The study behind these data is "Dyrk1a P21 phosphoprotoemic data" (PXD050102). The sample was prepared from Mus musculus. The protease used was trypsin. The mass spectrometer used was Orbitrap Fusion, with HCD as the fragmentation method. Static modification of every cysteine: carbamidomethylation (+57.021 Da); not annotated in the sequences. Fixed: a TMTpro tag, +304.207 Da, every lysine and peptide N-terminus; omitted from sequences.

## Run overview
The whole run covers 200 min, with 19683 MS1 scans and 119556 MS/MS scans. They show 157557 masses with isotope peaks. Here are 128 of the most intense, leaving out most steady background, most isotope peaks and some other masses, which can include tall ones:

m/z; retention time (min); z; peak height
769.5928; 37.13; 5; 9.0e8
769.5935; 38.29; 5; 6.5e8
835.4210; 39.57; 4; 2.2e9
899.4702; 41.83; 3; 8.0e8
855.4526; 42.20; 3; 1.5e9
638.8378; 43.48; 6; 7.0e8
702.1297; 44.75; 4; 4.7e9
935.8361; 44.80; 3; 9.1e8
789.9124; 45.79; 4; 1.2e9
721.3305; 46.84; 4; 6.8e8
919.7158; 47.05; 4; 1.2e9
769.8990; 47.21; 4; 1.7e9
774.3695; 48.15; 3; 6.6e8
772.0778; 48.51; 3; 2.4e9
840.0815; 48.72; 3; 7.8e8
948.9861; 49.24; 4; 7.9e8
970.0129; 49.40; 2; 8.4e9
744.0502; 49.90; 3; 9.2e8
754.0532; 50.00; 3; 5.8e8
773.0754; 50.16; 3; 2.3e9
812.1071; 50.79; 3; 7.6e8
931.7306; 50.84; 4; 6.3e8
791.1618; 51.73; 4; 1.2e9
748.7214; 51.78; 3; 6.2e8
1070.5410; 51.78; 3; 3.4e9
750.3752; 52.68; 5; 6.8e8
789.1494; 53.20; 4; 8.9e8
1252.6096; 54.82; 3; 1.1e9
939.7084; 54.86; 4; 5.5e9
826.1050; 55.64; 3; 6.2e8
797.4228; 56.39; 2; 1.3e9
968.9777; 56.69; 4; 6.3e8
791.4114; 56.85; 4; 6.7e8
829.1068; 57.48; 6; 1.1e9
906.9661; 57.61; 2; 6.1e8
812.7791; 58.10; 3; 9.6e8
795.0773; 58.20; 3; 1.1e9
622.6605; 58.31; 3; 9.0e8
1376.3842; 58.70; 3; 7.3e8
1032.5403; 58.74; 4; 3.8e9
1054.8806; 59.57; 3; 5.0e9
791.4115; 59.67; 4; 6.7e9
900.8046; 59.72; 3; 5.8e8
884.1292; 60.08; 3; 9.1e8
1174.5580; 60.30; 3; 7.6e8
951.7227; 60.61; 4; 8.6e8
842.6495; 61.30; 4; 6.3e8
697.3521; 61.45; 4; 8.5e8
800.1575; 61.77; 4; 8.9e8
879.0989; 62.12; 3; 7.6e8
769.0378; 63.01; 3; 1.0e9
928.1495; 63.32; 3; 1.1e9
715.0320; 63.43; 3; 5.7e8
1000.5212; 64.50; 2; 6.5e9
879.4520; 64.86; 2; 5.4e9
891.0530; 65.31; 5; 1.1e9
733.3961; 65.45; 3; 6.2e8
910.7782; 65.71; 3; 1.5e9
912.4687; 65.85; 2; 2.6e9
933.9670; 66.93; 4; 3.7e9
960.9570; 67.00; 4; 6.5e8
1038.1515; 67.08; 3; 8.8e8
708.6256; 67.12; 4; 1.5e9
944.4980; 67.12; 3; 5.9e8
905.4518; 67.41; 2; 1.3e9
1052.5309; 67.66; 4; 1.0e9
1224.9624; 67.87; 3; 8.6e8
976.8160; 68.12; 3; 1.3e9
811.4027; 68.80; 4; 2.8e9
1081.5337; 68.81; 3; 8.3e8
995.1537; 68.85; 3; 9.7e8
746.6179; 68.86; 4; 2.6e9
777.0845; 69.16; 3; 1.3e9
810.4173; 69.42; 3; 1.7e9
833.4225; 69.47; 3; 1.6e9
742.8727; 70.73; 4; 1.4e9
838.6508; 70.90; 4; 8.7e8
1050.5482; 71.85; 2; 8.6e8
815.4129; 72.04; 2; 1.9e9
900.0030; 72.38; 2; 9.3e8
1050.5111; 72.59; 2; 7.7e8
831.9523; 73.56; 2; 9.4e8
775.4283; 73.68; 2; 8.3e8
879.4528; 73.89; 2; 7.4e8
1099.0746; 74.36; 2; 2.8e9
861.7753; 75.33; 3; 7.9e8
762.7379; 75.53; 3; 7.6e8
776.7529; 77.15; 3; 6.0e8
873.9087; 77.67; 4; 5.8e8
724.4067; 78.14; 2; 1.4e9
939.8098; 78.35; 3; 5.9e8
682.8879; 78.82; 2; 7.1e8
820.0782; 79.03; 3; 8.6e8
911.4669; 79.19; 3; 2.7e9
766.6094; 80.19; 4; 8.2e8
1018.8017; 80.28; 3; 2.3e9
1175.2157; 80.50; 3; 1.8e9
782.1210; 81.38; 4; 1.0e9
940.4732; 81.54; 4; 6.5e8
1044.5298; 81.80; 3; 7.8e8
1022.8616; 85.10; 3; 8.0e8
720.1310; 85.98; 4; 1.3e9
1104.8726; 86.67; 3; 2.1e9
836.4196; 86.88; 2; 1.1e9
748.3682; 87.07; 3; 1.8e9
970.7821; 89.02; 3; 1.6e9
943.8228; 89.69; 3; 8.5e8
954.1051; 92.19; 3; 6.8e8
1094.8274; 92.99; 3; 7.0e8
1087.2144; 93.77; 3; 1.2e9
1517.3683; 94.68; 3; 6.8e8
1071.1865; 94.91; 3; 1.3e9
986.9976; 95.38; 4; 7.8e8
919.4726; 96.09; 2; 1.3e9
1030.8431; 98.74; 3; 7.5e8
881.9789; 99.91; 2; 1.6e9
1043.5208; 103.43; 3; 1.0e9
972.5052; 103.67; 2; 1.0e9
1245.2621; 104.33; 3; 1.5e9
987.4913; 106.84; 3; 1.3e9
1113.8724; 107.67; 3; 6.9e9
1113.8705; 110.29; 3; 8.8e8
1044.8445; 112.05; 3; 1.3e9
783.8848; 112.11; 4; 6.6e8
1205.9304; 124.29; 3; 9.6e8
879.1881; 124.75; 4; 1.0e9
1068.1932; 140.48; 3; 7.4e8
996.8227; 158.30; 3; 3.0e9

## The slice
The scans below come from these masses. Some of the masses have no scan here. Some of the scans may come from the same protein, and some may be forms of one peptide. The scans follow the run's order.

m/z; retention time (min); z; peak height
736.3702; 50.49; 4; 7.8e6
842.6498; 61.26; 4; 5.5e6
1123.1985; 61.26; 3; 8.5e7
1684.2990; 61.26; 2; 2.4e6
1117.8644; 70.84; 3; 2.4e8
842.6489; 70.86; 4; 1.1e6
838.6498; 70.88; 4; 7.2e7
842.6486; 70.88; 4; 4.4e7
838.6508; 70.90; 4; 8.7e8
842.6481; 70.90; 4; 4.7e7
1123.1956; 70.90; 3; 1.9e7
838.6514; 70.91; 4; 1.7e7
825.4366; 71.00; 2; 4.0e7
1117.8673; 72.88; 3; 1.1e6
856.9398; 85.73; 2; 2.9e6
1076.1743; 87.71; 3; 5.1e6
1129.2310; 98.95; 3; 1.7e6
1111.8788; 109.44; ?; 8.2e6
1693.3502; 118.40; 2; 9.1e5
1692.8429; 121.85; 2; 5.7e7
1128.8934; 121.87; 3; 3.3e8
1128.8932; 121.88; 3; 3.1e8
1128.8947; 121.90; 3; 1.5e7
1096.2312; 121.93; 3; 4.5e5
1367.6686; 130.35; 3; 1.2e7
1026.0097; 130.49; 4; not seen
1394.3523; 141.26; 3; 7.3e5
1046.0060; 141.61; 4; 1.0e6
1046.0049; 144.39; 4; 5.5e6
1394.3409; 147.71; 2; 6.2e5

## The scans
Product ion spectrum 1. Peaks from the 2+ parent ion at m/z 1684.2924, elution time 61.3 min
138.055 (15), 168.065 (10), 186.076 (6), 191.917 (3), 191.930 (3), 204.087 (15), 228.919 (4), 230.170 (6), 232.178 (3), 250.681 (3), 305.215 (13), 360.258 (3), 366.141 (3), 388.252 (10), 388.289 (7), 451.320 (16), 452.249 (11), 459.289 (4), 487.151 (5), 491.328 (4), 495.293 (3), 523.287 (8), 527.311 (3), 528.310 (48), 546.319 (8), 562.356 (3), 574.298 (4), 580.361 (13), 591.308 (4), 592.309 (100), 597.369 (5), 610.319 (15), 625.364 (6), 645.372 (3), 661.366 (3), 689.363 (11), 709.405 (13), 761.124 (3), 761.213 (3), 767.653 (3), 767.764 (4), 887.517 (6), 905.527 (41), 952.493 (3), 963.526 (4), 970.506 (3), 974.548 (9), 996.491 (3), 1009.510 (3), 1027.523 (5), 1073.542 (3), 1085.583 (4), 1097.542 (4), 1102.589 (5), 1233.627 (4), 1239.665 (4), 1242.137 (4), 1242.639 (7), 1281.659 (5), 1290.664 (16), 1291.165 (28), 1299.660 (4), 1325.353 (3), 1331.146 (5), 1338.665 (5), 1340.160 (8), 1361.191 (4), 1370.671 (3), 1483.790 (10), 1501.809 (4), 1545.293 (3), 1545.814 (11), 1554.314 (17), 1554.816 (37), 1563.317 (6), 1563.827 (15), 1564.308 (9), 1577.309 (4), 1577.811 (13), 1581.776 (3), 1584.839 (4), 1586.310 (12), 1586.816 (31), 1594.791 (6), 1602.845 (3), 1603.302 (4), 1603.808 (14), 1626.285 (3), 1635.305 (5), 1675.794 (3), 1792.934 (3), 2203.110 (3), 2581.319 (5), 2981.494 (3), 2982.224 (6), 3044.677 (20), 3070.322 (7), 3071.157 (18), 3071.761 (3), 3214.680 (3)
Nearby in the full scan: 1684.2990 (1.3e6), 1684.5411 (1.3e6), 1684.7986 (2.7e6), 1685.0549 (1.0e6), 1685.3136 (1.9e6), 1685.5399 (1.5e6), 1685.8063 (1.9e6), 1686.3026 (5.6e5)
Annotated peaks:
  451.320 y1
  580.361 y2
  709.405 y3
  905.527 y5
  1581.776 y10
  452.249 b1
  523.287 b2
  562.356 y2-H2O
  887.517 y5-H2O
  974.548 y6-H3PO4
  1239.665 y8-H3PO4
  1483.790 y10-H3PO4
  1584.839 y11-H3PO4
  1792.934 y13-H3PO4
  1242.137 y21-H3PO4++
  1290.664 y22-H3PO4++
  1331.146 y22-NH3++
  459.289 b2-CH4SO
  592.309 b3-H3PO4
  689.363 b4-H3PO4
  970.506 b7-H3PO4
  1027.523 b8-H3PO4
  495.293 a2
  1635.305 precursor-H3PO4++
  305.215 cleaved tag
  1242.639 y21-H3PO4++ iso1
  1291.165 y22-H3PO4++ iso1
First choice: M(ox)AS(ph)PPPSGPPSAAHTPFHQS(ph)PVEEK (probable, 95%)
From: Microtubule-associated protein 1A (Map1a, Q9QYR6)

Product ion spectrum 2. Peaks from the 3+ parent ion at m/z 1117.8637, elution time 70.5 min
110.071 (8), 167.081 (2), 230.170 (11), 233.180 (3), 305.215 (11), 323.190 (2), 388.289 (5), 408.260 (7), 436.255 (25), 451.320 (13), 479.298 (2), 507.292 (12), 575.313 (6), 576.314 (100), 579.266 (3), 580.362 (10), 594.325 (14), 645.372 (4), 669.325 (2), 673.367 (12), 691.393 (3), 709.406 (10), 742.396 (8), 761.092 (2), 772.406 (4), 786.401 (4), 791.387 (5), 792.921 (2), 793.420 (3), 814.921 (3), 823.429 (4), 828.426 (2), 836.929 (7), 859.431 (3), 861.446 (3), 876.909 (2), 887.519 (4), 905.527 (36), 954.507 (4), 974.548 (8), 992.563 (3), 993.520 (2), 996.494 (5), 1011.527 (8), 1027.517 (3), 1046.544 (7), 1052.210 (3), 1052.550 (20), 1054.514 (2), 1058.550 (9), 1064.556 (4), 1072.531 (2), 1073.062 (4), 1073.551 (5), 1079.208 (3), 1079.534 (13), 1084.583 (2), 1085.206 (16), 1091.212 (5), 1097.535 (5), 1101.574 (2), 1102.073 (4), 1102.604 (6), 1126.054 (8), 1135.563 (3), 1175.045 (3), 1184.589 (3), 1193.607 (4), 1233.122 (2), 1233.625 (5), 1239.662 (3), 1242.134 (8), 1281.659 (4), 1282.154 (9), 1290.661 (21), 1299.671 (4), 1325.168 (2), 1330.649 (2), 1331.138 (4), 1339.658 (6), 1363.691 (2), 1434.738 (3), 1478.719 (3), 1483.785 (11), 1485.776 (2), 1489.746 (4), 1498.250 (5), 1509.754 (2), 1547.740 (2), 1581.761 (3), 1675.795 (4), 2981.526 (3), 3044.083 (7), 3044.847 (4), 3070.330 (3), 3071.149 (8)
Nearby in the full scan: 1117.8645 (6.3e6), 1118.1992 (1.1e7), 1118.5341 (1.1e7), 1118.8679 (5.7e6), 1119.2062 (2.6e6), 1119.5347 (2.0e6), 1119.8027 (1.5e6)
Compared with scan 1, this peptide measures about 16.00 Da lighter. Shared peaks include that scan's y1, y2, y3, y5 and y10. Shifted by that mass: scan 1's b1 to 436.255, b2 to 507.292.
Annotated peaks:
  451.320 y1
  580.362 y2
  709.406 y3
  905.527 y5
  1072.531 y6
  669.325 y8++
  1581.761 y10
  791.387 y10++
  1339.658 y22++
  436.255 b1
  507.292 b2
  691.393 y3-H2O
  887.519 y5-H2O
  974.548 y6-H3PO4
  1054.514 y6-H2O
  1102.604 y7-H3PO4
  1239.662 y8-H3PO4
  1483.785 y10-H3PO4
  742.396 y10-H3PO4++
  792.921 y11-H3PO4++
  861.446 y12-H3PO4++
  1073.062 y17-H3PO4++
  1101.574 y18-H3PO4++
  1193.607 y20-H3PO4++
  1242.134 y21-H3PO4++
  1290.661 y22-H3PO4++
  1330.649 y22-H2O++
  1331.138 y22-NH3++
  576.314 b3-H3PO4
  673.367 b4-H3PO4
  954.507 b7-H3PO4
  1011.527 b8-H3PO4
  1363.691 b12-H3PO4
  1434.738 b13-H3PO4
  786.401 b14-H3PO4++
  836.929 b15-H3PO4++
  876.909 b15-H2O++
  1027.517 b18-H3PO4++
  1175.045 b20-H3PO4++
  408.260 a1
  479.298 a2
  1085.206 precursor-H3PO4+++
  110.071 imm H
  305.215 cleaved tag
  793.420 y11-H3PO4++ iso1
  1102.073 y18-H3PO4++ iso1
First choice: MAS(ph)PPPSGPPSAAHTPFHQS(ph)PVEEK (secure, 98%)
From: Microtubule-associated protein 1A (Map1a, Q9QYR6)

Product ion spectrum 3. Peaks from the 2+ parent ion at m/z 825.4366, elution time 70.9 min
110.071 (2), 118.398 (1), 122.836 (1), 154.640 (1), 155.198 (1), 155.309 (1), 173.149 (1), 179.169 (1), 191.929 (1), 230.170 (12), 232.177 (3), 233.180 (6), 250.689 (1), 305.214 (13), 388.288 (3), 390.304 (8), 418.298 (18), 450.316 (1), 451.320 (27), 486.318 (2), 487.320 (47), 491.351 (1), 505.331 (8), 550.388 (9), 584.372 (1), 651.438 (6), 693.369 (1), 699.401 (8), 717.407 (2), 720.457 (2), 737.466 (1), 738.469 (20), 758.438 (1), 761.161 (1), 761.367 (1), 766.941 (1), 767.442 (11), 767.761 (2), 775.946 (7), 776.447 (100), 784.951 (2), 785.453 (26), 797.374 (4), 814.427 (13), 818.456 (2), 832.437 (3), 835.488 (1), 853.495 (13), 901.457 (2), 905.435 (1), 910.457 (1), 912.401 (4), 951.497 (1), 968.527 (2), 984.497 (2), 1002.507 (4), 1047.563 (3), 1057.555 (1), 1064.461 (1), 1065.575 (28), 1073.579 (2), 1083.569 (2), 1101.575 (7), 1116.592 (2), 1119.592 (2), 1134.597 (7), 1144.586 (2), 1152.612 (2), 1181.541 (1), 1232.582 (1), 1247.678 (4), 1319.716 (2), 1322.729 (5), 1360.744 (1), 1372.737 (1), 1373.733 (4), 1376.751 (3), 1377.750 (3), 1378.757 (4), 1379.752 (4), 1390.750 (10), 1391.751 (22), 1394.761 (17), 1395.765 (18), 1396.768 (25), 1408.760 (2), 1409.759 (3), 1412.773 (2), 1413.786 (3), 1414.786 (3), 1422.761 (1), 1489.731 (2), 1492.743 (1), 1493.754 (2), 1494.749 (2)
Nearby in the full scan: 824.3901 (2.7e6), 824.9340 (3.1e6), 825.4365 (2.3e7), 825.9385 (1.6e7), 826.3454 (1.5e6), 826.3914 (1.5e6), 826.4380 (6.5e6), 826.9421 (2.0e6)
Annotated peaks:
  451.320 y1
  550.388 y2
  651.438 y3
  738.469 y4
  853.495 y5
  968.527 y6
  1065.575 y7
  1232.582 y8
  418.298 b1
  797.374 b4
  912.401 b5
  720.457 y4-H2O
  835.488 y5-H2O
  951.497 y6-NH3
  1047.563 y7-H2O
  1134.597 y8-H3PO4
  487.320 b2-H3PO4
  584.372 b3-H3PO4
  699.401 b4-H3PO4
  814.427 b5-H3PO4
  901.457 b6-H3PO4
  1002.507 b7-H3PO4
  1101.575 b8-H3PO4
  1181.541 b8-H2O
  390.304 a1
  776.447 precursor-H3PO4++
  305.214 cleaved tag
First choice: LS(ph)PDDSTVK (secure, 99%)
From: Microtubule-associated protein 1A (Map1a, Q9QYR6)

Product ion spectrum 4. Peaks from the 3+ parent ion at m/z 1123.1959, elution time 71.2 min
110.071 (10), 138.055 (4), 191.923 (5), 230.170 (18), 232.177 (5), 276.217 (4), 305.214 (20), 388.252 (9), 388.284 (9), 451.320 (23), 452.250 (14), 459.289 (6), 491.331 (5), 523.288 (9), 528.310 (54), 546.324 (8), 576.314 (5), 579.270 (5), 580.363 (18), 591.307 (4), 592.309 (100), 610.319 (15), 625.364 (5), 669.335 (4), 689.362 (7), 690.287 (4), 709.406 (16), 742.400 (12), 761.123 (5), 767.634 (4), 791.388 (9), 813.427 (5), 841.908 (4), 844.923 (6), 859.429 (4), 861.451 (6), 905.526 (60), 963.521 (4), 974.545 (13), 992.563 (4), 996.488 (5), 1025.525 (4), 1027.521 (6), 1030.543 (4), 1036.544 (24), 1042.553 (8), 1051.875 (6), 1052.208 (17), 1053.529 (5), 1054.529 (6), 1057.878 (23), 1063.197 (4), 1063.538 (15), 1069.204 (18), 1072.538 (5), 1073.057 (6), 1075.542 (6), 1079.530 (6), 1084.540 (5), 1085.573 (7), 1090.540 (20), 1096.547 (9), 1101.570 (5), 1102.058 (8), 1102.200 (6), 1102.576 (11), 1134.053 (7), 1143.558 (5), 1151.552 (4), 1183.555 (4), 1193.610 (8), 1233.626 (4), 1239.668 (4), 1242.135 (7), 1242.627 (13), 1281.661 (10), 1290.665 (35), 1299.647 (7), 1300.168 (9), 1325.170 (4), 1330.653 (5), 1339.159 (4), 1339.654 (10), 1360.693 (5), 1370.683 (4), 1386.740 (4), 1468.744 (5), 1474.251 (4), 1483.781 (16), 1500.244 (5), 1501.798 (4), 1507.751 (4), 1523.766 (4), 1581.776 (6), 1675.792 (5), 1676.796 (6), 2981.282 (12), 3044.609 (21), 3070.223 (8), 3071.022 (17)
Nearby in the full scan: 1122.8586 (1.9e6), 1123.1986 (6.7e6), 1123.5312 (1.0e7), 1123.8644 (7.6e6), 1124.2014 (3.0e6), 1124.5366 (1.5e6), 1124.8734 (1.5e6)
Same neutral mass as scan 1, at another charge, but 10 min later. The peaks in common include that scan's b1, b2, y1, y2, y3, y5 and y10.
Annotated peaks:
  451.320 y1
  580.363 y2
  709.406 y3
  905.526 y5
  1581.776 y10
  791.388 y10++
  841.908 y11++
  1339.654 y22++
  452.250 b1
  523.288 b2
  690.287 b3
  974.545 y6-H3PO4
  1183.555 y7-NH3
  1239.668 y8-H3PO4
  1386.740 y9-H3PO4
  1483.781 y10-H3PO4
  742.400 y10-H3PO4++
  861.451 y12-H3PO4++
  1073.057 y17-H3PO4++
  1101.570 y18-H3PO4++
  1193.610 y20-H3PO4++
  1242.135 y21-H3PO4++
  1290.665 y22-H3PO4++
  1330.653 y22-H2O++
  459.289 b2-CH4SO
  592.309 b3-H3PO4
  689.362 b4-H3PO4
  1027.521 b8-H3PO4
  844.923 b15-H3PO4++
  1090.540 precursor-H3PO4+++
  110.071 imm H
  305.214 cleaved tag
  1242.627 y21-H3PO4++ iso1
First choice: M(ox)AS(ph)PPPSGPPSAAHTPFHQS(ph)PVEEK (secure, 99%)
From: Microtubule-associated protein 1A (Map1a, Q9QYR6)

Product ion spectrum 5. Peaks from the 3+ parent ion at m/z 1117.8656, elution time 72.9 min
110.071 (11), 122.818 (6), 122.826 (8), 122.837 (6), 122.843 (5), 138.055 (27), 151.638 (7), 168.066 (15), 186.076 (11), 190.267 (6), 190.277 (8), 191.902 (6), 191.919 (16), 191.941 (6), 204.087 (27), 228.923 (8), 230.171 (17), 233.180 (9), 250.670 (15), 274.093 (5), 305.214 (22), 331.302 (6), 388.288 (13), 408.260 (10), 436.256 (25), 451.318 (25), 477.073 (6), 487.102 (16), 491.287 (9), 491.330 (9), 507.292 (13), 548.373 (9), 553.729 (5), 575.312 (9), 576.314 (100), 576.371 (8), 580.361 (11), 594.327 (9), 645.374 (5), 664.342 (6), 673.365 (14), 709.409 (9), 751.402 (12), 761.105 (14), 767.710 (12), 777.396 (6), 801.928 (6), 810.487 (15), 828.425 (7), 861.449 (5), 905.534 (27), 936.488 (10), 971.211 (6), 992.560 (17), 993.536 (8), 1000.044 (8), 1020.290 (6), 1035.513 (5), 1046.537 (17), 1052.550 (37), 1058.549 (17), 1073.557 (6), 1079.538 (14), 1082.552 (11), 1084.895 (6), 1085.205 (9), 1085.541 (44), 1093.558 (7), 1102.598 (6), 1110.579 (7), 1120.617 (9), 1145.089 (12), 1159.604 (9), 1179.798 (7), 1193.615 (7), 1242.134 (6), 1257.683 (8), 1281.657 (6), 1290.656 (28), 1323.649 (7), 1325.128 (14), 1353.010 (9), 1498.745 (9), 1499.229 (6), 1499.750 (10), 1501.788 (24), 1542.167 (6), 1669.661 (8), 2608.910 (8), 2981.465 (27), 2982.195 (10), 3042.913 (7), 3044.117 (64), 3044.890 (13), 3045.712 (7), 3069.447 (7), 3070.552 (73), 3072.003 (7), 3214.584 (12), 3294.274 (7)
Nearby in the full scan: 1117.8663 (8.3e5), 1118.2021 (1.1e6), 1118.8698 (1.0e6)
The same precursor as scan 2, but 2 min later. A modification may sit on another residue here, which would move the fragments between the two sites. Recurring here: scan 2's b1, b2, y1, y2, y3 and y5.
Annotated peaks:
  451.318 y1
  580.361 y2
  709.409 y3
  905.534 y5
  992.560 y6
  1120.617 y7
  1257.683 y8
  1501.788 y10
  751.402 y10++
  801.928 y11++
  1110.579 y18++
  436.256 b1
  507.292 b2
  1102.598 y7-H2O
  861.449 y12-H2O++
  1073.557 y17-NH3++
  1145.089 y19-H3PO4++
  1193.615 y20-H3PO4++
  1242.134 y21-H3PO4++
  1290.656 y22-H3PO4++
  576.314 b3-H3PO4
  673.365 b4-H3PO4
  408.260 a1
  1085.205 precursor-H3PO4+++
  110.071 imm H
  305.214 cleaved tag
First choice: MAS(ph)PPPS(ph)GPPSAAHTPFHQSPVEEK (favoured, 75%) / MAS(ph)PPPSGPPSAAHT(ph)PFHQSPVEEK (outside chance, 15%) / MAS(ph)PPPSGPPS(ph)AAHTPFHQSPVEEK (outside chance, 10%)
From: Microtubule-associated protein 1A (Map1a, Q9QYR6)

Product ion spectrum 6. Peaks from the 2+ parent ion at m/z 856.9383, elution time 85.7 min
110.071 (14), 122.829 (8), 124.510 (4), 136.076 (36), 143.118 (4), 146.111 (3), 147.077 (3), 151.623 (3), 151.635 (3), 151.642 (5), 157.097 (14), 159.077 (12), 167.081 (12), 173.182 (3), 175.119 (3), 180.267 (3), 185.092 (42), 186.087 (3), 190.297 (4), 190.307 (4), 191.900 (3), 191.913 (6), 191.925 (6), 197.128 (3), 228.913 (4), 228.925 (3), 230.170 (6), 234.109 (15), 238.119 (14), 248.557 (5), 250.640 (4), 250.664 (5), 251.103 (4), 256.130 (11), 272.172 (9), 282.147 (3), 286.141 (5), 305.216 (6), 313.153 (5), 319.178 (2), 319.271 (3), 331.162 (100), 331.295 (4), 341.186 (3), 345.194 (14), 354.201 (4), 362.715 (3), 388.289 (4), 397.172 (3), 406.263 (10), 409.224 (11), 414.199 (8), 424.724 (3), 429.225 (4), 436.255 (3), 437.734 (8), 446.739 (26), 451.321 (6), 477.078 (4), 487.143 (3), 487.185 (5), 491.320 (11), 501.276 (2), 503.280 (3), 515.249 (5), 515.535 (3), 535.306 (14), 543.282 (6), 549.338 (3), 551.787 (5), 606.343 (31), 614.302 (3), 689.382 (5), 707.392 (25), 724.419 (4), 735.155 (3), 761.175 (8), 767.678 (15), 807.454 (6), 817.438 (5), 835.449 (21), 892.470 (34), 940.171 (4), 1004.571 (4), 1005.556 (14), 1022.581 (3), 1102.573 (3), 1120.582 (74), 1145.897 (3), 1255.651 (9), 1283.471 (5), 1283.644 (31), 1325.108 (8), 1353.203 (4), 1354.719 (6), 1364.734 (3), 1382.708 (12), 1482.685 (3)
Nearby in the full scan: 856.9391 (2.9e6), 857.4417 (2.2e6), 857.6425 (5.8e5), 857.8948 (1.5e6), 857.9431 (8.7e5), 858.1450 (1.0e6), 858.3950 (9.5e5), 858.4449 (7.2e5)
Annotated peaks:
  147.077 y2
  234.109 y3
  331.162 y4
  406.263 b1
  535.306 b2
  606.343 b3
  707.392 b4
  835.449 b5
  892.470 b6
  1005.556 b7
  1120.582 b8
  1283.644 b9
  1382.708 b10
  313.153 y4-H2O
  689.382 b4-H2O
  817.438 b5-H2O
  1102.573 b8-H2O
  807.454 a5
  1255.651 a9
  1354.719 a10
  157.097 internal-PS-CO
  159.077 internal-SA
  167.081 internal-PS-H2O
  185.092 internal-PS
  186.087 internal-QG
  197.128 internal-VP
  238.119 internal-PSA-H2O
  256.130 internal-PSA
  286.141 internal-GLD
  414.199 internal-QGLD
  136.076 imm Y
  305.216 cleaved tag
First choice: TEATQGLDYVPSAG (secure, 99%)
From: Microtubule-associated protein 1A (Map1a, Q9QYR6)

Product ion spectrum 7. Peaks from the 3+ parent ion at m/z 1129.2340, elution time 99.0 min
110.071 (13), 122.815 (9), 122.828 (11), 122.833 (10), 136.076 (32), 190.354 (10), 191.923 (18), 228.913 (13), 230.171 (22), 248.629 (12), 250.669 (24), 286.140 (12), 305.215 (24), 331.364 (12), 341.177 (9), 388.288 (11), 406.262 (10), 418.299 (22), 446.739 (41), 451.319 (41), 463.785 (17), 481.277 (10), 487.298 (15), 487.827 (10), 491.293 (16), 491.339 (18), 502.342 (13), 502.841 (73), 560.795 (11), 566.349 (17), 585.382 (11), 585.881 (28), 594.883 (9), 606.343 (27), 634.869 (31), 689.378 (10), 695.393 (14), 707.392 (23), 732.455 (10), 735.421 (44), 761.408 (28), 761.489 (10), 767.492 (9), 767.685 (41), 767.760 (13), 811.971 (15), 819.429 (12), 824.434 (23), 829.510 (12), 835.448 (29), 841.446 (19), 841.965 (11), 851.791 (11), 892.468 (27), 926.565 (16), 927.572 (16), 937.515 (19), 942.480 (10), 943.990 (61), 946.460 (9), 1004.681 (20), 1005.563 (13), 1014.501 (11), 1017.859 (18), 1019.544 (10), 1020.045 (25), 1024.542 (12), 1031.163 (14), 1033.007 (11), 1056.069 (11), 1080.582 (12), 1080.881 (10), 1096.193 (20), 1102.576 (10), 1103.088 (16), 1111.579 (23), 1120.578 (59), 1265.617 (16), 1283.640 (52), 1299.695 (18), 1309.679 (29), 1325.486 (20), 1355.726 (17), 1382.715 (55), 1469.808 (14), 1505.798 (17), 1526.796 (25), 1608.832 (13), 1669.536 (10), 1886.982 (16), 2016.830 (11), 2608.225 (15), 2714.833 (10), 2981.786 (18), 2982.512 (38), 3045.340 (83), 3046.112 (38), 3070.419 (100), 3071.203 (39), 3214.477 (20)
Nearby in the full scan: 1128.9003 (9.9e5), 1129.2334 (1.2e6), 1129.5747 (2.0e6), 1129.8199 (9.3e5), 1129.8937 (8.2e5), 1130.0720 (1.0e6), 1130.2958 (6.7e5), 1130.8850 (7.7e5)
Annotated peaks:
  451.319 y1
  566.349 y2
  695.393 y3
  824.434 y4
  937.515 y5
  1024.542 y6
  1111.579 y7
  1309.679 y9
  406.262 b1
  606.343 b3
  707.392 b4
  835.448 b5
  892.468 b6
  1005.563 b7
  1120.578 b8
  1283.640 b9
  1382.715 b10
  689.378 b4-H2O
  1102.576 b8-H2O
  1265.617 b9-H2O
  286.140 internal-GLD
  136.076 imm Y
  305.215 cleaved tag
First choice: TEATQGLDYVPSAGTIS(ph)PTSSLEEDK at M+1 (probable, 85%) / TEATQGLDYVPSAGT(ph)ISPTSSLEEDK at M+1 (outside chance, 10%)
From: Microtubule-associated protein 1A (Map1a, Q9QYR6)

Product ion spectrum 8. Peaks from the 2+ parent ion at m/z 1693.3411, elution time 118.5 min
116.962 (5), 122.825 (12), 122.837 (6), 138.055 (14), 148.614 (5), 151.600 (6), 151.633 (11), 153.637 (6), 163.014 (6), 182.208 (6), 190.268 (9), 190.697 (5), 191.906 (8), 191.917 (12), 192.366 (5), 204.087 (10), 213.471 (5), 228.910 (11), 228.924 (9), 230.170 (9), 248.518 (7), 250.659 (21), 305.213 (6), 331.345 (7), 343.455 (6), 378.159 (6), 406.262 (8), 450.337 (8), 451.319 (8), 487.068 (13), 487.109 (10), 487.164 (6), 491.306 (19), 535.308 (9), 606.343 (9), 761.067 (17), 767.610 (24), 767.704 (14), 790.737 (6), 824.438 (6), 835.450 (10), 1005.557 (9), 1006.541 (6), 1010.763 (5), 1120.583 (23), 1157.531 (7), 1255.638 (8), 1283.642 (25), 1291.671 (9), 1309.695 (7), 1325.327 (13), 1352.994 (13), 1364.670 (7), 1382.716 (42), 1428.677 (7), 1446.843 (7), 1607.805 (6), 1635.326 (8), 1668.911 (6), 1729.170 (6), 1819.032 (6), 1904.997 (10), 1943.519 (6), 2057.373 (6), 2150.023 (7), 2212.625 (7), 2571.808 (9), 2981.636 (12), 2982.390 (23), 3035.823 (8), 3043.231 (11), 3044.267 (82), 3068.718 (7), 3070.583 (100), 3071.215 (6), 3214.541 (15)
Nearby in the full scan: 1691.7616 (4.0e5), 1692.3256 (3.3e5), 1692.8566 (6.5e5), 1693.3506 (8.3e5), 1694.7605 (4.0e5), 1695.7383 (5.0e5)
Annotated peaks:
  451.319 y1
  824.438 y4
  1309.695 y9
  406.262 b1
  535.308 b2
  606.343 b3
  835.450 b5
  1005.557 b7
  1120.583 b8
  1283.642 b9
  1382.716 b10
  1006.541 y6-H2O
  1291.671 y9-H2O
  1904.997 y16-H3PO4
  305.213 cleaved tag
First choice: TEATQGLDYVPSAGTIS(ph)PTSSLEEDK at M+1 (uncertain, 45%) / TEATQGLDYVPSAGTISPTSS(ph)LEEDK at M+1 (outside chance, 30%) / TEATQGLDYVPS(ph)AGTISPTSSLEEDK at M+1 (outside chance, 5%) / TEATQGLDYVPSAGT(ph)ISPTSSLEEDK at M+1 (outside chance, 5%)
From: Microtubule-associated protein 1A (Map1a, Q9QYR6)

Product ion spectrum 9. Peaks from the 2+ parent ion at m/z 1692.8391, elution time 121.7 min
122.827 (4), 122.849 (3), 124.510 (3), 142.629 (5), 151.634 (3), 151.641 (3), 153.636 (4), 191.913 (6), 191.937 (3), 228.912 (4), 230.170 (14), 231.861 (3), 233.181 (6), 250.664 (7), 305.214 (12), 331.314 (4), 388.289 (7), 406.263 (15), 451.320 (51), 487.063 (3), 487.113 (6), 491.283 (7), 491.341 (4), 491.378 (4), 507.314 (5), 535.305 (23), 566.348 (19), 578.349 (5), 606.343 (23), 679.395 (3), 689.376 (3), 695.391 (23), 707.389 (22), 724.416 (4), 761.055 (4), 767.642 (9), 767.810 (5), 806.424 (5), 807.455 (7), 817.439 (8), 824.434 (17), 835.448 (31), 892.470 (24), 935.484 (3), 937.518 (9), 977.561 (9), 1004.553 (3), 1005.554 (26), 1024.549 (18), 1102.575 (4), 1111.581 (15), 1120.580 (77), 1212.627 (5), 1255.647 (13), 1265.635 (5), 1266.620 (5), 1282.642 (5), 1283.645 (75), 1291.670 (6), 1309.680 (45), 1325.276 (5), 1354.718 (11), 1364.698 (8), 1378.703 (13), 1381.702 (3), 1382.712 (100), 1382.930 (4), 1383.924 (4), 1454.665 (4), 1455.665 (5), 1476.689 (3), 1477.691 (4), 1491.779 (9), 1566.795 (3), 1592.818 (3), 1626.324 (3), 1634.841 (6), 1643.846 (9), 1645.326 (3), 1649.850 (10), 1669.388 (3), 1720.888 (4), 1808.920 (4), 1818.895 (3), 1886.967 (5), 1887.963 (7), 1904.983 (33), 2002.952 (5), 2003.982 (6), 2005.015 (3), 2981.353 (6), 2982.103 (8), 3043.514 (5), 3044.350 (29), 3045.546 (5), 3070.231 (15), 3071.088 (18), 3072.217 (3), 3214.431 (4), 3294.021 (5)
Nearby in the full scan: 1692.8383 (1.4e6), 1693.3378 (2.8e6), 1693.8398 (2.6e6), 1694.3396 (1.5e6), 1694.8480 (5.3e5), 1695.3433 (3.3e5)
Compared with scan 6, the neutral mass is about 1671.80 Da heavier. Recurring here: that scan's b3, b4, b5, b6, b7, b8, b9 and b10. Shifted by that mass: scan 6's y4 to 2002.952 (y16 here).
Annotated peaks:
  451.320 y1
  566.348 y2
  695.391 y3
  824.434 y4
  937.518 y5
  1024.549 y6
  1111.581 y7
  1212.627 y8
  1309.680 y9
  1476.689 y10
  2002.952 y16
  406.263 b1
  535.305 b2
  606.343 b3
  707.389 b4
  835.448 b5
  892.470 b6
  1005.554 b7
  1120.580 b8
  1283.645 b9
  1382.712 b10
  1566.795 b12
  806.424 y4-H2O
  1291.670 y9-H2O
  1378.703 y10-H3PO4
  1491.779 y11-H3PO4
  1649.850 y13-H3PO4
  1720.888 y14-H3PO4
  1904.983 y16-H3PO4
  689.376 b4-H2O
  817.439 b5-H2O
  1102.575 b8-H2O
  1265.635 b9-H2O
  1266.620 b9-NH3
  1364.698 b10-H2O
  507.314 a2
  578.349 a3
  679.395 a4
  807.455 a5
  977.561 a7
  1255.647 a9
  1354.718 a10
  1643.846 precursor-H3PO4++
  305.214 cleaved tag
  1477.691 y10 iso1
First choice: TEATQGLDYVPSAGTIS(ph)PTSSLEEDK (secure, 99%)
From: Microtubule-associated protein 1A (Map1a, Q9QYR6)

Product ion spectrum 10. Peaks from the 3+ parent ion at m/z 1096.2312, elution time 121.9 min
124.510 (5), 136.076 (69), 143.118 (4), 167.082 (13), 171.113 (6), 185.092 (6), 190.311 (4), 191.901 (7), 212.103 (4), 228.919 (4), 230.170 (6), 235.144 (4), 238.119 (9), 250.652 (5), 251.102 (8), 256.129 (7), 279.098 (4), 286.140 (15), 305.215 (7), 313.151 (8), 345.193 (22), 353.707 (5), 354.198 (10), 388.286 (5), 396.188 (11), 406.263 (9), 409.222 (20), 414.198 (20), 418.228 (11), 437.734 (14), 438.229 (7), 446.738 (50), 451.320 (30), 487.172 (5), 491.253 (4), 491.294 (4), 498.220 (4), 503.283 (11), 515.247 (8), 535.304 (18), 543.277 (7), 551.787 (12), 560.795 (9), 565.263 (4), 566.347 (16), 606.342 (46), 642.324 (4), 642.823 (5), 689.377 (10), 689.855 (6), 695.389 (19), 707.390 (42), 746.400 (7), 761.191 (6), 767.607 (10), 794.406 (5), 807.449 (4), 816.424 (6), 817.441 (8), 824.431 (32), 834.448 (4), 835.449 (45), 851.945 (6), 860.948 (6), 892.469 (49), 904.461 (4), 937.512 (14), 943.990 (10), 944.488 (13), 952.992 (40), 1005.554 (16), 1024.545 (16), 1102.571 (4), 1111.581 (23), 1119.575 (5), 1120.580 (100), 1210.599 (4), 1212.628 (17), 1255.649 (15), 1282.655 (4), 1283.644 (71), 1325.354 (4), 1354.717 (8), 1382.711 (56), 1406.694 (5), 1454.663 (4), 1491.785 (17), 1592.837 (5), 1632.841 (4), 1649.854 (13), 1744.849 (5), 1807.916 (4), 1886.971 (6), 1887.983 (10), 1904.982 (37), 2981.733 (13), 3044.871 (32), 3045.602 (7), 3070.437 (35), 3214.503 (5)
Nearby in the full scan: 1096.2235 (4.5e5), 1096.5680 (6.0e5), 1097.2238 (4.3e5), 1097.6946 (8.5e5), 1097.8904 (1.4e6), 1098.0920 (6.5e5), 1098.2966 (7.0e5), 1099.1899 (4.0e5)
Against scan 9, the neutral mass is about 97.99 Da lighter. The peaks in common include that scan's y1, y2, y3, y4, y5, y6, y7 and y8. Shifted by that mass: that scan's y16 to 1904.982.
Annotated peaks:
  451.320 y1
  566.347 y2
  695.389 y3
  824.431 y4
  937.512 y5
  1024.545 y6
  1111.581 y7
  1212.628 y8
  689.855 y10++
  1491.785 y11
  746.400 y11++
  1592.837 y12
  1649.854 y13
  860.948 y14++
  1807.916 y15
  904.461 y15++
  1904.982 y16
  952.992 y16++
  406.263 b1
  535.304 b2
  606.342 b3
  707.390 b4
  835.449 b5
  892.469 b6
  1005.554 b7
  1120.580 b8
  1283.644 b9
  1382.711 b10
  1632.841 y13-NH3
  816.424 y13-H2O++
  851.945 y14-H2O++
  1886.971 y16-H2O
  943.990 y16-H2O++
  944.488 y16-NH3++
  689.377 b4-H2O
  817.441 b5-H2O
  1102.571 b8-H2O
  807.449 a5
  1255.649 a9
  1354.717 a10
  143.118 internal-GL-CO
  167.082 internal-S(-h2o)P
  171.113 internal-GL
  185.092 internal-PS
  238.119 internal-PSA-H2O
  251.102 internal-DY-CO
  256.129 internal-PSA
  279.098 internal-DY
  286.140 internal-GLD
  313.151 internal-PSAG
  414.198 internal-QGLD
  491.253 internal-LDYV
  136.076 imm Y
  305.215 cleaved tag
  1887.983 y16-H2O iso1
First choice: TEATQGLDYVPSAGTIS(-h2o)PTSSLEEDK (probable, 85%)
From: Microtubule-associated protein 1A (Map1a, Q9QYR6)

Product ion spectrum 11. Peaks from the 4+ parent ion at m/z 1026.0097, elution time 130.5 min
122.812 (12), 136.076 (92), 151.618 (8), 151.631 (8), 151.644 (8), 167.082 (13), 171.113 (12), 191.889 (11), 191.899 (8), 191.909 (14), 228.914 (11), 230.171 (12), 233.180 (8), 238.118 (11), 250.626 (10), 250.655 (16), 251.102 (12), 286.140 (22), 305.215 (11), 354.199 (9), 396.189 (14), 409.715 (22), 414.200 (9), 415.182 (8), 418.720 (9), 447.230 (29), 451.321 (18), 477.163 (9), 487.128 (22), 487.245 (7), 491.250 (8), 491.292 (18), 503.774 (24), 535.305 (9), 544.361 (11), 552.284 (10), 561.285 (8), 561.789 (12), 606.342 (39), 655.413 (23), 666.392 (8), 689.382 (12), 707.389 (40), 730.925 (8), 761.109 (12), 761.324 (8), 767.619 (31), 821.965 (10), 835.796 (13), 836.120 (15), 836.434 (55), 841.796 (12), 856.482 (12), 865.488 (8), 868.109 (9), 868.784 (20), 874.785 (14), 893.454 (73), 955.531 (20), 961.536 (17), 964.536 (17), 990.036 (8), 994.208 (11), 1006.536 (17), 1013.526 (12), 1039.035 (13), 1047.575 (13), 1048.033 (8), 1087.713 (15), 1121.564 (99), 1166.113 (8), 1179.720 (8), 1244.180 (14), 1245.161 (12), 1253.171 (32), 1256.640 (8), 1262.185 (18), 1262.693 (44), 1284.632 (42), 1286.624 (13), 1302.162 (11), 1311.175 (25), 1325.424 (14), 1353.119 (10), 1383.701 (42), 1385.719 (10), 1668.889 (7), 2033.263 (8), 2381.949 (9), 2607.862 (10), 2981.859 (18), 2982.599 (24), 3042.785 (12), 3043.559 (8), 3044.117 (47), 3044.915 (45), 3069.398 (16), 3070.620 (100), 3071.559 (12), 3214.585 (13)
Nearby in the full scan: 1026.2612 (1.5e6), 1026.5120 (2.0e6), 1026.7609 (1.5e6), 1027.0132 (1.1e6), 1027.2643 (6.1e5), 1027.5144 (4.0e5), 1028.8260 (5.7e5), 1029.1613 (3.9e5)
Against scan 9, the neutral mass is about 716.35 Da heavier. The peaks in common include scan 9's b2, b3, b4 and y1.
Annotated peaks:
  451.321 y1
  655.413 y3
  1087.713 y4
  544.361 y4++
  666.392 y6++
  1013.526 y12++
  535.305 b2
  606.342 b3
  707.389 b4
  821.965 y9-H3PO4++
  865.488 y10-H3PO4++
  964.536 y12-H3PO4++
  1048.033 y13-H3PO4++
  1311.175 y19-H3PO4++
  689.382 b4-H2O
  136.076 imm Y
  305.215 cleaved tag
First choice: TEATQGLDYVPSAGTIS(ph)PTSS(ph)LEEDKGFK (favoured, 70%) / TEATQGLDYVPSAGTIS(ph)PTS(ph)SLEEDKGFK (outside chance, 15%)
From: Microtubule-associated protein 1A (Map1a, Q9QYR6)

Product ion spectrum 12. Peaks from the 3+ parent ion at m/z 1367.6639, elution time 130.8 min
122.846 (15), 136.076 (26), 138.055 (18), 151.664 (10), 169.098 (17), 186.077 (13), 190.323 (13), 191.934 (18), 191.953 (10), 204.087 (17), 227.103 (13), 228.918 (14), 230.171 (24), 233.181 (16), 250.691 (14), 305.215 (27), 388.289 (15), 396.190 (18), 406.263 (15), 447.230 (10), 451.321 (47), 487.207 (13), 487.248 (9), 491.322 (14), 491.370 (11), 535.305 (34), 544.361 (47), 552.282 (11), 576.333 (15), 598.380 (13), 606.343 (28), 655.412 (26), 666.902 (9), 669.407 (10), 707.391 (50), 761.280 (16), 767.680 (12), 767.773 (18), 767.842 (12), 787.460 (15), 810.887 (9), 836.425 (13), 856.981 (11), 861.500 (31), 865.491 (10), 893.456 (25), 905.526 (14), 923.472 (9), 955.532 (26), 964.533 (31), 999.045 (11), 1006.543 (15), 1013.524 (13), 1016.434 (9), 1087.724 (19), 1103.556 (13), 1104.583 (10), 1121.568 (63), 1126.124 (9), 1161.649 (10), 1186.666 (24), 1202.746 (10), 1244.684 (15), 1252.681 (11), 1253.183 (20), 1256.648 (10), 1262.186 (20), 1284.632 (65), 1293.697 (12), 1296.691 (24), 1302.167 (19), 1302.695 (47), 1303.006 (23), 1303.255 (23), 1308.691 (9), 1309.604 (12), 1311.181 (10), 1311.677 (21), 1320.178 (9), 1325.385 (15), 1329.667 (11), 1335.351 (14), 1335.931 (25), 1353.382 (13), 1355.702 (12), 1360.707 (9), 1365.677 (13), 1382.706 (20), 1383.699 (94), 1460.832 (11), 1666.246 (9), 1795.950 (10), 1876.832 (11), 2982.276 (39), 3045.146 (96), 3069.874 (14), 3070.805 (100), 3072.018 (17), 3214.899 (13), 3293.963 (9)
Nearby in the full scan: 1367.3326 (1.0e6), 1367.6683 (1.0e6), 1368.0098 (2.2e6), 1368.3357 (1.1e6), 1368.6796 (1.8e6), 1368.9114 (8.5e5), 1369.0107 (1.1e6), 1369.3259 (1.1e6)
Annotated peaks:
  451.321 y1
  655.412 y3
  1087.724 y4
  544.361 y4++
  1202.746 y5
  1460.832 y7
  787.460 y8++
  1013.524 y12++
  406.263 b1
  535.305 b2
  606.343 b3
  707.391 b4
  1382.706 b10
  865.491 y10-H3PO4++
  964.533 y12-H3PO4++
  1104.583 y14-H3PO4++
  1311.181 y19-H3PO4++
  1360.707 y20-H3PO4++
  1103.556 b8-NH3
  1365.677 b10-NH3
  487.207 internal-LEED
  136.076 imm Y
  305.215 cleaved tag
  1311.677 y19-H3PO4++ iso1
First choice: TEATQGLDYVPSAGTIS(ph)PTSS(ph)LEEDKGFK (uncertain, 45%) / TEATQGLDYVPSAGTIS(ph)PTS(ph)SLEEDKGFK (uncertain, 40%)
From: Microtubule-associated protein 1A (Map1a, Q9QYR6), if the peptide is right

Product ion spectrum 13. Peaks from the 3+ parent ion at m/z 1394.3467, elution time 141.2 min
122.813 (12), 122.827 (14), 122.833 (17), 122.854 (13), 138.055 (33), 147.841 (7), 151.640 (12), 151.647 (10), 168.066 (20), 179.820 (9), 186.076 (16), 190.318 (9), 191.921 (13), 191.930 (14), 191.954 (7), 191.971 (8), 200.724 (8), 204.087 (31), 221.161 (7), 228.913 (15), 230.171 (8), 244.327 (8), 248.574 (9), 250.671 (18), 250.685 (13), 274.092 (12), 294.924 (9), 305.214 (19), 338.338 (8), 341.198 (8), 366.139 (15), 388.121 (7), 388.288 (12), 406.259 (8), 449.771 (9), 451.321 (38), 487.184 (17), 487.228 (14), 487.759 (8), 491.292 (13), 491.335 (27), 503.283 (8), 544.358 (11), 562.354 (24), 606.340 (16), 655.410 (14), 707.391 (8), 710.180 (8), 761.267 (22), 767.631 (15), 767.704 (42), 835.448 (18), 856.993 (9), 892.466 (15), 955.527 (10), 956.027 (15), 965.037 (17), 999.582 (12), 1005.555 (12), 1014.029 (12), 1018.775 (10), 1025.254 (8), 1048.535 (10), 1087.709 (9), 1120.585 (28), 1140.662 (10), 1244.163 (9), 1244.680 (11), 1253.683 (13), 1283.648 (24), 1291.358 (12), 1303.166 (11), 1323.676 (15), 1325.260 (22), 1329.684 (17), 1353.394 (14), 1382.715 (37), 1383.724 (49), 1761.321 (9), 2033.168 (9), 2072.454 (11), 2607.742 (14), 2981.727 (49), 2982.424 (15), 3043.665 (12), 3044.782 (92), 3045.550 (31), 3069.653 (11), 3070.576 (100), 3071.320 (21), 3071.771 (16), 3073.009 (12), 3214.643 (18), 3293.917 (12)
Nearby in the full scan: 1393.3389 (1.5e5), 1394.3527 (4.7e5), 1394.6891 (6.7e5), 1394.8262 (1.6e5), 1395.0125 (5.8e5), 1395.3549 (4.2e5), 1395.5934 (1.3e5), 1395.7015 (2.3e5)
Annotated peaks:
  451.321 y1
  655.410 y3
  1087.709 y4
  544.358 y4++
  406.259 b1
  606.340 b3
  707.391 b4
  835.448 b5
  892.466 b6
  1005.555 b7
  1120.585 b8
  1283.648 b9
  1382.715 b10
  965.037 y12-NH3++
  1048.535 y13-NH3++
  305.214 cleaved tag
  1383.724 b10 iso1
First choice: TEATQGLDYVPS(ph)AGT(ph)IS(ph)PTSSLEEDKGFK (outside chance, 10%) / TEATQGLDYVPS(ph)AGTIS(ph)PTS(ph)SLEEDKGFK (outside chance, 10%) / TEATQGLDYVPS(ph)AGTIS(ph)PTSS(ph)LEEDKGFK (outside chance, 10%) / TEATQGLDYVPSAGTIS(ph)PTS(ph)S(ph)LEEDKGFK (outside chance, 5%)
From: Microtubule-associated protein 1A (Map1a, Q9QYR6), if the peptide is right

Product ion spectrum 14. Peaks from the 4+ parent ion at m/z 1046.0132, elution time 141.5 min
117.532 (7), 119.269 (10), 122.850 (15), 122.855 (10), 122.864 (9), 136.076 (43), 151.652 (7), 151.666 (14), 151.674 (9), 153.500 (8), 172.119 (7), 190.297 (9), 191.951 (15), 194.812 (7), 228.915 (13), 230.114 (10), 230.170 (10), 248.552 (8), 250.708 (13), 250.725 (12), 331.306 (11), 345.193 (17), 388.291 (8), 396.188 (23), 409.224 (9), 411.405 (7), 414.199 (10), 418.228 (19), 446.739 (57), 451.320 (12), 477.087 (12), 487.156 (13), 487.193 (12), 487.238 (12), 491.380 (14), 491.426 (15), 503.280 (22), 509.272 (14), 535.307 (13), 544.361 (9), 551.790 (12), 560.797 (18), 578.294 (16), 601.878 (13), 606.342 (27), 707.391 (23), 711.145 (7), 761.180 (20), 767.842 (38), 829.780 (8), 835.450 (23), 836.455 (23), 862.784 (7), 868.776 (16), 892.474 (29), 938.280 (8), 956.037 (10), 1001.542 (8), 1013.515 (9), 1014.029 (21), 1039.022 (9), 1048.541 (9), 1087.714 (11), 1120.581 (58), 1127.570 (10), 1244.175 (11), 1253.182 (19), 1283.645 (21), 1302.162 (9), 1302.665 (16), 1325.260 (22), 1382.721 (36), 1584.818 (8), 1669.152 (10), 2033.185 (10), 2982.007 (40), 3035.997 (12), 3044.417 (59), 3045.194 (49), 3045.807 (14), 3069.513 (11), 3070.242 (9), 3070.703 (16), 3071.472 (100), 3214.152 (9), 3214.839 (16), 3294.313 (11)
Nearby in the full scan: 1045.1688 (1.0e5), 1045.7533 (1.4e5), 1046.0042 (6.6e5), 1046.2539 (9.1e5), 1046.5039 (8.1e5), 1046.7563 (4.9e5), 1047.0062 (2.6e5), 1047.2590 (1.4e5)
Annotated peaks:
  451.320 y1
  1087.714 y4
  544.361 y4++
  601.878 y5++
  1013.515 y12++
  535.307 b2
  606.342 b3
  707.391 b4
  835.450 b5
  892.474 b6
  1120.581 b8
  1283.645 b9
  1382.721 b10
  3044.417 y21-NH3
  230.114 internal-AGT
  414.199 internal-QGLD
  136.076 imm Y
  836.455 b5 iso1
First choice: TEATQGLDYVPS(ph)AGTIS(ph)PTS(ph)SLEEDKGFK (outside chance, 15%) / TEATQGLDYVPSAGT(ph)IS(ph)PTS(ph)SLEEDKGFK (outside chance, 15%) / TEATQGLDYVPS(ph)AGTIS(ph)PTSS(ph)LEEDKGFK (outside chance, 10%) / TEATQGLDYVPS(ph)AGTIS(ph)PT(ph)SSLEEDKGFK (outside chance, 10%)
From: Microtubule-associated protein 1A (Map1a, Q9QYR6), if the peptide is right

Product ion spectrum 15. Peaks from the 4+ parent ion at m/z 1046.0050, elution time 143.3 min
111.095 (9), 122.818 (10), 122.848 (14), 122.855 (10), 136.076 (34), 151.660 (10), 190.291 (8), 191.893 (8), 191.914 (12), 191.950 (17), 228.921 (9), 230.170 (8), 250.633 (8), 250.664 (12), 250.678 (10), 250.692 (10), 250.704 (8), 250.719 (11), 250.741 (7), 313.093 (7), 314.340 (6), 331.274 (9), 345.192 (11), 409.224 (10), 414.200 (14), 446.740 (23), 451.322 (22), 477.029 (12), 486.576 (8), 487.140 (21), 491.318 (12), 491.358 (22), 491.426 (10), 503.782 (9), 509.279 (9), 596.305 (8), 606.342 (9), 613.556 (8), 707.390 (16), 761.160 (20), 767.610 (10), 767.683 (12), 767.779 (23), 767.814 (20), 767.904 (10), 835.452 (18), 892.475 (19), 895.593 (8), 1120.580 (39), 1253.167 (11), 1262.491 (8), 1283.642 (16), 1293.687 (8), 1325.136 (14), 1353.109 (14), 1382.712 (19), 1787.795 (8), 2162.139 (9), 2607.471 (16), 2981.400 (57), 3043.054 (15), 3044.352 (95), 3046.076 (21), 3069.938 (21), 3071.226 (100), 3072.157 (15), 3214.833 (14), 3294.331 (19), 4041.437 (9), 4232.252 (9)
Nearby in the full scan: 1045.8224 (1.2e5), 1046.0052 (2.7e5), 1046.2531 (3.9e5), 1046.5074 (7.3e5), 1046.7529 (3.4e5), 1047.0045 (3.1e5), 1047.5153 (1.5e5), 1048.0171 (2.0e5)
Annotated peaks:
  451.322 y1
  606.342 b3
  707.390 b4
  835.452 b5
  892.475 b6
  1120.580 b8
  1283.642 b9
  1382.712 b10
  414.200 internal-QGLD
  136.076 imm Y
First choice: TEATQGLDYVPS(ph)AGTIS(ph)PTS(ph)SLEEDKGFK (outside chance, 10%) / TEATQGLDYVPS(ph)AGT(ph)IS(ph)PTSSLEEDKGFK (outside chance, 10%) / TEATQGLDYVPSAGTIS(ph)PTS(ph)S(ph)LEEDKGFK (outside chance, 10%) / TEATQGLDYVPS(ph)AGTIS(ph)PTSS(ph)LEEDKGFK (outside chance, 10%)
From: Microtubule-associated protein 1A (Map1a, Q9QYR6), if the peptide is right

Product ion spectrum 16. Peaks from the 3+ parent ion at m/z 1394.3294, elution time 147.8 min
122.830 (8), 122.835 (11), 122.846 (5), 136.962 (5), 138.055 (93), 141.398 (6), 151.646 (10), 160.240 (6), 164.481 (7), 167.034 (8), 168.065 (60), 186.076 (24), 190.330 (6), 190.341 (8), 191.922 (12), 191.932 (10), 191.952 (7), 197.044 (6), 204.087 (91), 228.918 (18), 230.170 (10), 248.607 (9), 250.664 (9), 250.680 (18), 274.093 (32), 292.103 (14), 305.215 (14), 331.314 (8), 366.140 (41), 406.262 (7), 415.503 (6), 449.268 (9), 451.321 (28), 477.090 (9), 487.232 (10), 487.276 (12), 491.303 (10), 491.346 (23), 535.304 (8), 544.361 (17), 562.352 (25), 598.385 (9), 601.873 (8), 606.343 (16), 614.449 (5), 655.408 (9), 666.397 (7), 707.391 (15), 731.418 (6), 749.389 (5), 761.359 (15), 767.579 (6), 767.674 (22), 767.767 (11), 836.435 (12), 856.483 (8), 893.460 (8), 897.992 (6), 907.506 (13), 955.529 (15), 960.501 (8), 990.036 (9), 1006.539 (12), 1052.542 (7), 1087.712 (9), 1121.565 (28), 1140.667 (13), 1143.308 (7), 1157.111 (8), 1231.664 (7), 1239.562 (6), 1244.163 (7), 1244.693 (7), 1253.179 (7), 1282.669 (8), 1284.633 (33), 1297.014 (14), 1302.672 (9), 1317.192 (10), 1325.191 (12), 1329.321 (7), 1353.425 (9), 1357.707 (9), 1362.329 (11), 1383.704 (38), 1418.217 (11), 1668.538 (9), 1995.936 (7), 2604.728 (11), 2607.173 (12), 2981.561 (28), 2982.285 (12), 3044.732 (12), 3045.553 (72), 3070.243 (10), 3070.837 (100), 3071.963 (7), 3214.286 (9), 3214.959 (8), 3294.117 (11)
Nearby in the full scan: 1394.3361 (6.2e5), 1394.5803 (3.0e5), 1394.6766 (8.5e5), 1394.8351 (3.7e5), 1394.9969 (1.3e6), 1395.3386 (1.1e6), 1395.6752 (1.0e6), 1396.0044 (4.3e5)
Annotated peaks: -
First choice: unknown

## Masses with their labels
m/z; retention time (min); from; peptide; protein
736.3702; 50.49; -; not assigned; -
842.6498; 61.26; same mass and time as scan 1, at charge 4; M(ox)AS(ph)PPPSGPPSAAHTPFHQS(ph)PVEEK; Map1a
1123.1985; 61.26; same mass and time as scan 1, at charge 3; M(ox)AS(ph)PPPSGPPSAAHTPFHQS(ph)PVEEK; Map1a
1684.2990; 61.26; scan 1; M(ox)AS(ph)PPPSGPPSAAHTPFHQS(ph)PVEEK; Map1a
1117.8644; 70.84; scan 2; MAS(ph)PPPSGPPSAAHTPFHQS(ph)PVEEK; Map1a
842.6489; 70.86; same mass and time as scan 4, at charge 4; M(ox)AS(ph)PPPSGPPSAAHTPFHQS(ph)PVEEK; Map1a
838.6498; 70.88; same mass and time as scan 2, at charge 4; MAS(ph)PPPSGPPSAAHTPFHQS(ph)PVEEK; Map1a
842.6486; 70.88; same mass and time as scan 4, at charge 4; M(ox)AS(ph)PPPSGPPSAAHTPFHQS(ph)PVEEK; Map1a
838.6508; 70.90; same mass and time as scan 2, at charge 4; MAS(ph)PPPSGPPSAAHTPFHQS(ph)PVEEK; Map1a
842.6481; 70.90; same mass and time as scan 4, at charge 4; M(ox)AS(ph)PPPSGPPSAAHTPFHQS(ph)PVEEK; Map1a
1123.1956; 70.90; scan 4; M(ox)AS(ph)PPPSGPPSAAHTPFHQS(ph)PVEEK; Map1a
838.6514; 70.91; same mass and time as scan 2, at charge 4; MAS(ph)PPPSGPPSAAHTPFHQS(ph)PVEEK; Map1a
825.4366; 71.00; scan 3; LS(ph)PDDSTVK; Map1a
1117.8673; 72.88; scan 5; MAS(ph)PPPS(ph)GPPSAAHTPFHQSPVEEK (site uncertain); Map1a
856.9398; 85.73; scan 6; TEATQGLDYVPSAG; Map1a
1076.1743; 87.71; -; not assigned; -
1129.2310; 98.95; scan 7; TEATQGLDYVPSAGTIS(ph)PTSSLEEDK at M+1 (site uncertain); Map1a
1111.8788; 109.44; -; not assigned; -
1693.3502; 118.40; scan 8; TEATQGLDYVPSAGTIS(ph)PTSSLEEDK at M+1 (site uncertain); Map1a
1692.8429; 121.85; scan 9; TEATQGLDYVPSAGTIS(ph)PTSSLEEDK; Map1a
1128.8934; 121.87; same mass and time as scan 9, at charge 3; TEATQGLDYVPSAGTIS(ph)PTSSLEEDK; Map1a
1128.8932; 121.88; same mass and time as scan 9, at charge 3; TEATQGLDYVPSAGTIS(ph)PTSSLEEDK; Map1a
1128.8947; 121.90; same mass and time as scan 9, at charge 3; TEATQGLDYVPSAGTIS(ph)PTSSLEEDK; Map1a
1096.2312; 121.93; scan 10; TEATQGLDYVPSAGTIS(-h2o)PTSSLEEDK; Map1a
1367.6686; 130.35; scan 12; TEATQGLDYVPSAGTIS(ph)PTSS(ph)LEEDKGFK (only a guess); Map1a, if the peptide is right
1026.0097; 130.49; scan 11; TEATQGLDYVPSAGTIS(ph)PTSS(ph)LEEDKGFK (site uncertain); Map1a
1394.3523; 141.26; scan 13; TEATQGLDYVPS(ph)AGT(ph)IS(ph)PTSSLEEDKGFK (only a guess); Map1a, if the peptide is right
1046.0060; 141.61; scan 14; TEATQGLDYVPS(ph)AGTIS(ph)PTS(ph)SLEEDKGFK (only a guess); Map1a, if the peptide is right
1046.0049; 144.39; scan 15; TEATQGLDYVPS(ph)AGTIS(ph)PTS(ph)SLEEDKGFK (only a guess); Map1a, if the peptide is right
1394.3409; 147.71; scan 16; not assigned; -

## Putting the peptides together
- Scans 1, 2, 3, 4, 5, 6, 7, 8, 9, 10 and 11: 5 peptides of Microtubule-associated protein 1A (Map1a, Q9QYR6). These scans cover residues 879-907 and 980-1013 of its 2776 residues. Scans 12, 13, 14 and 15 may belong here too.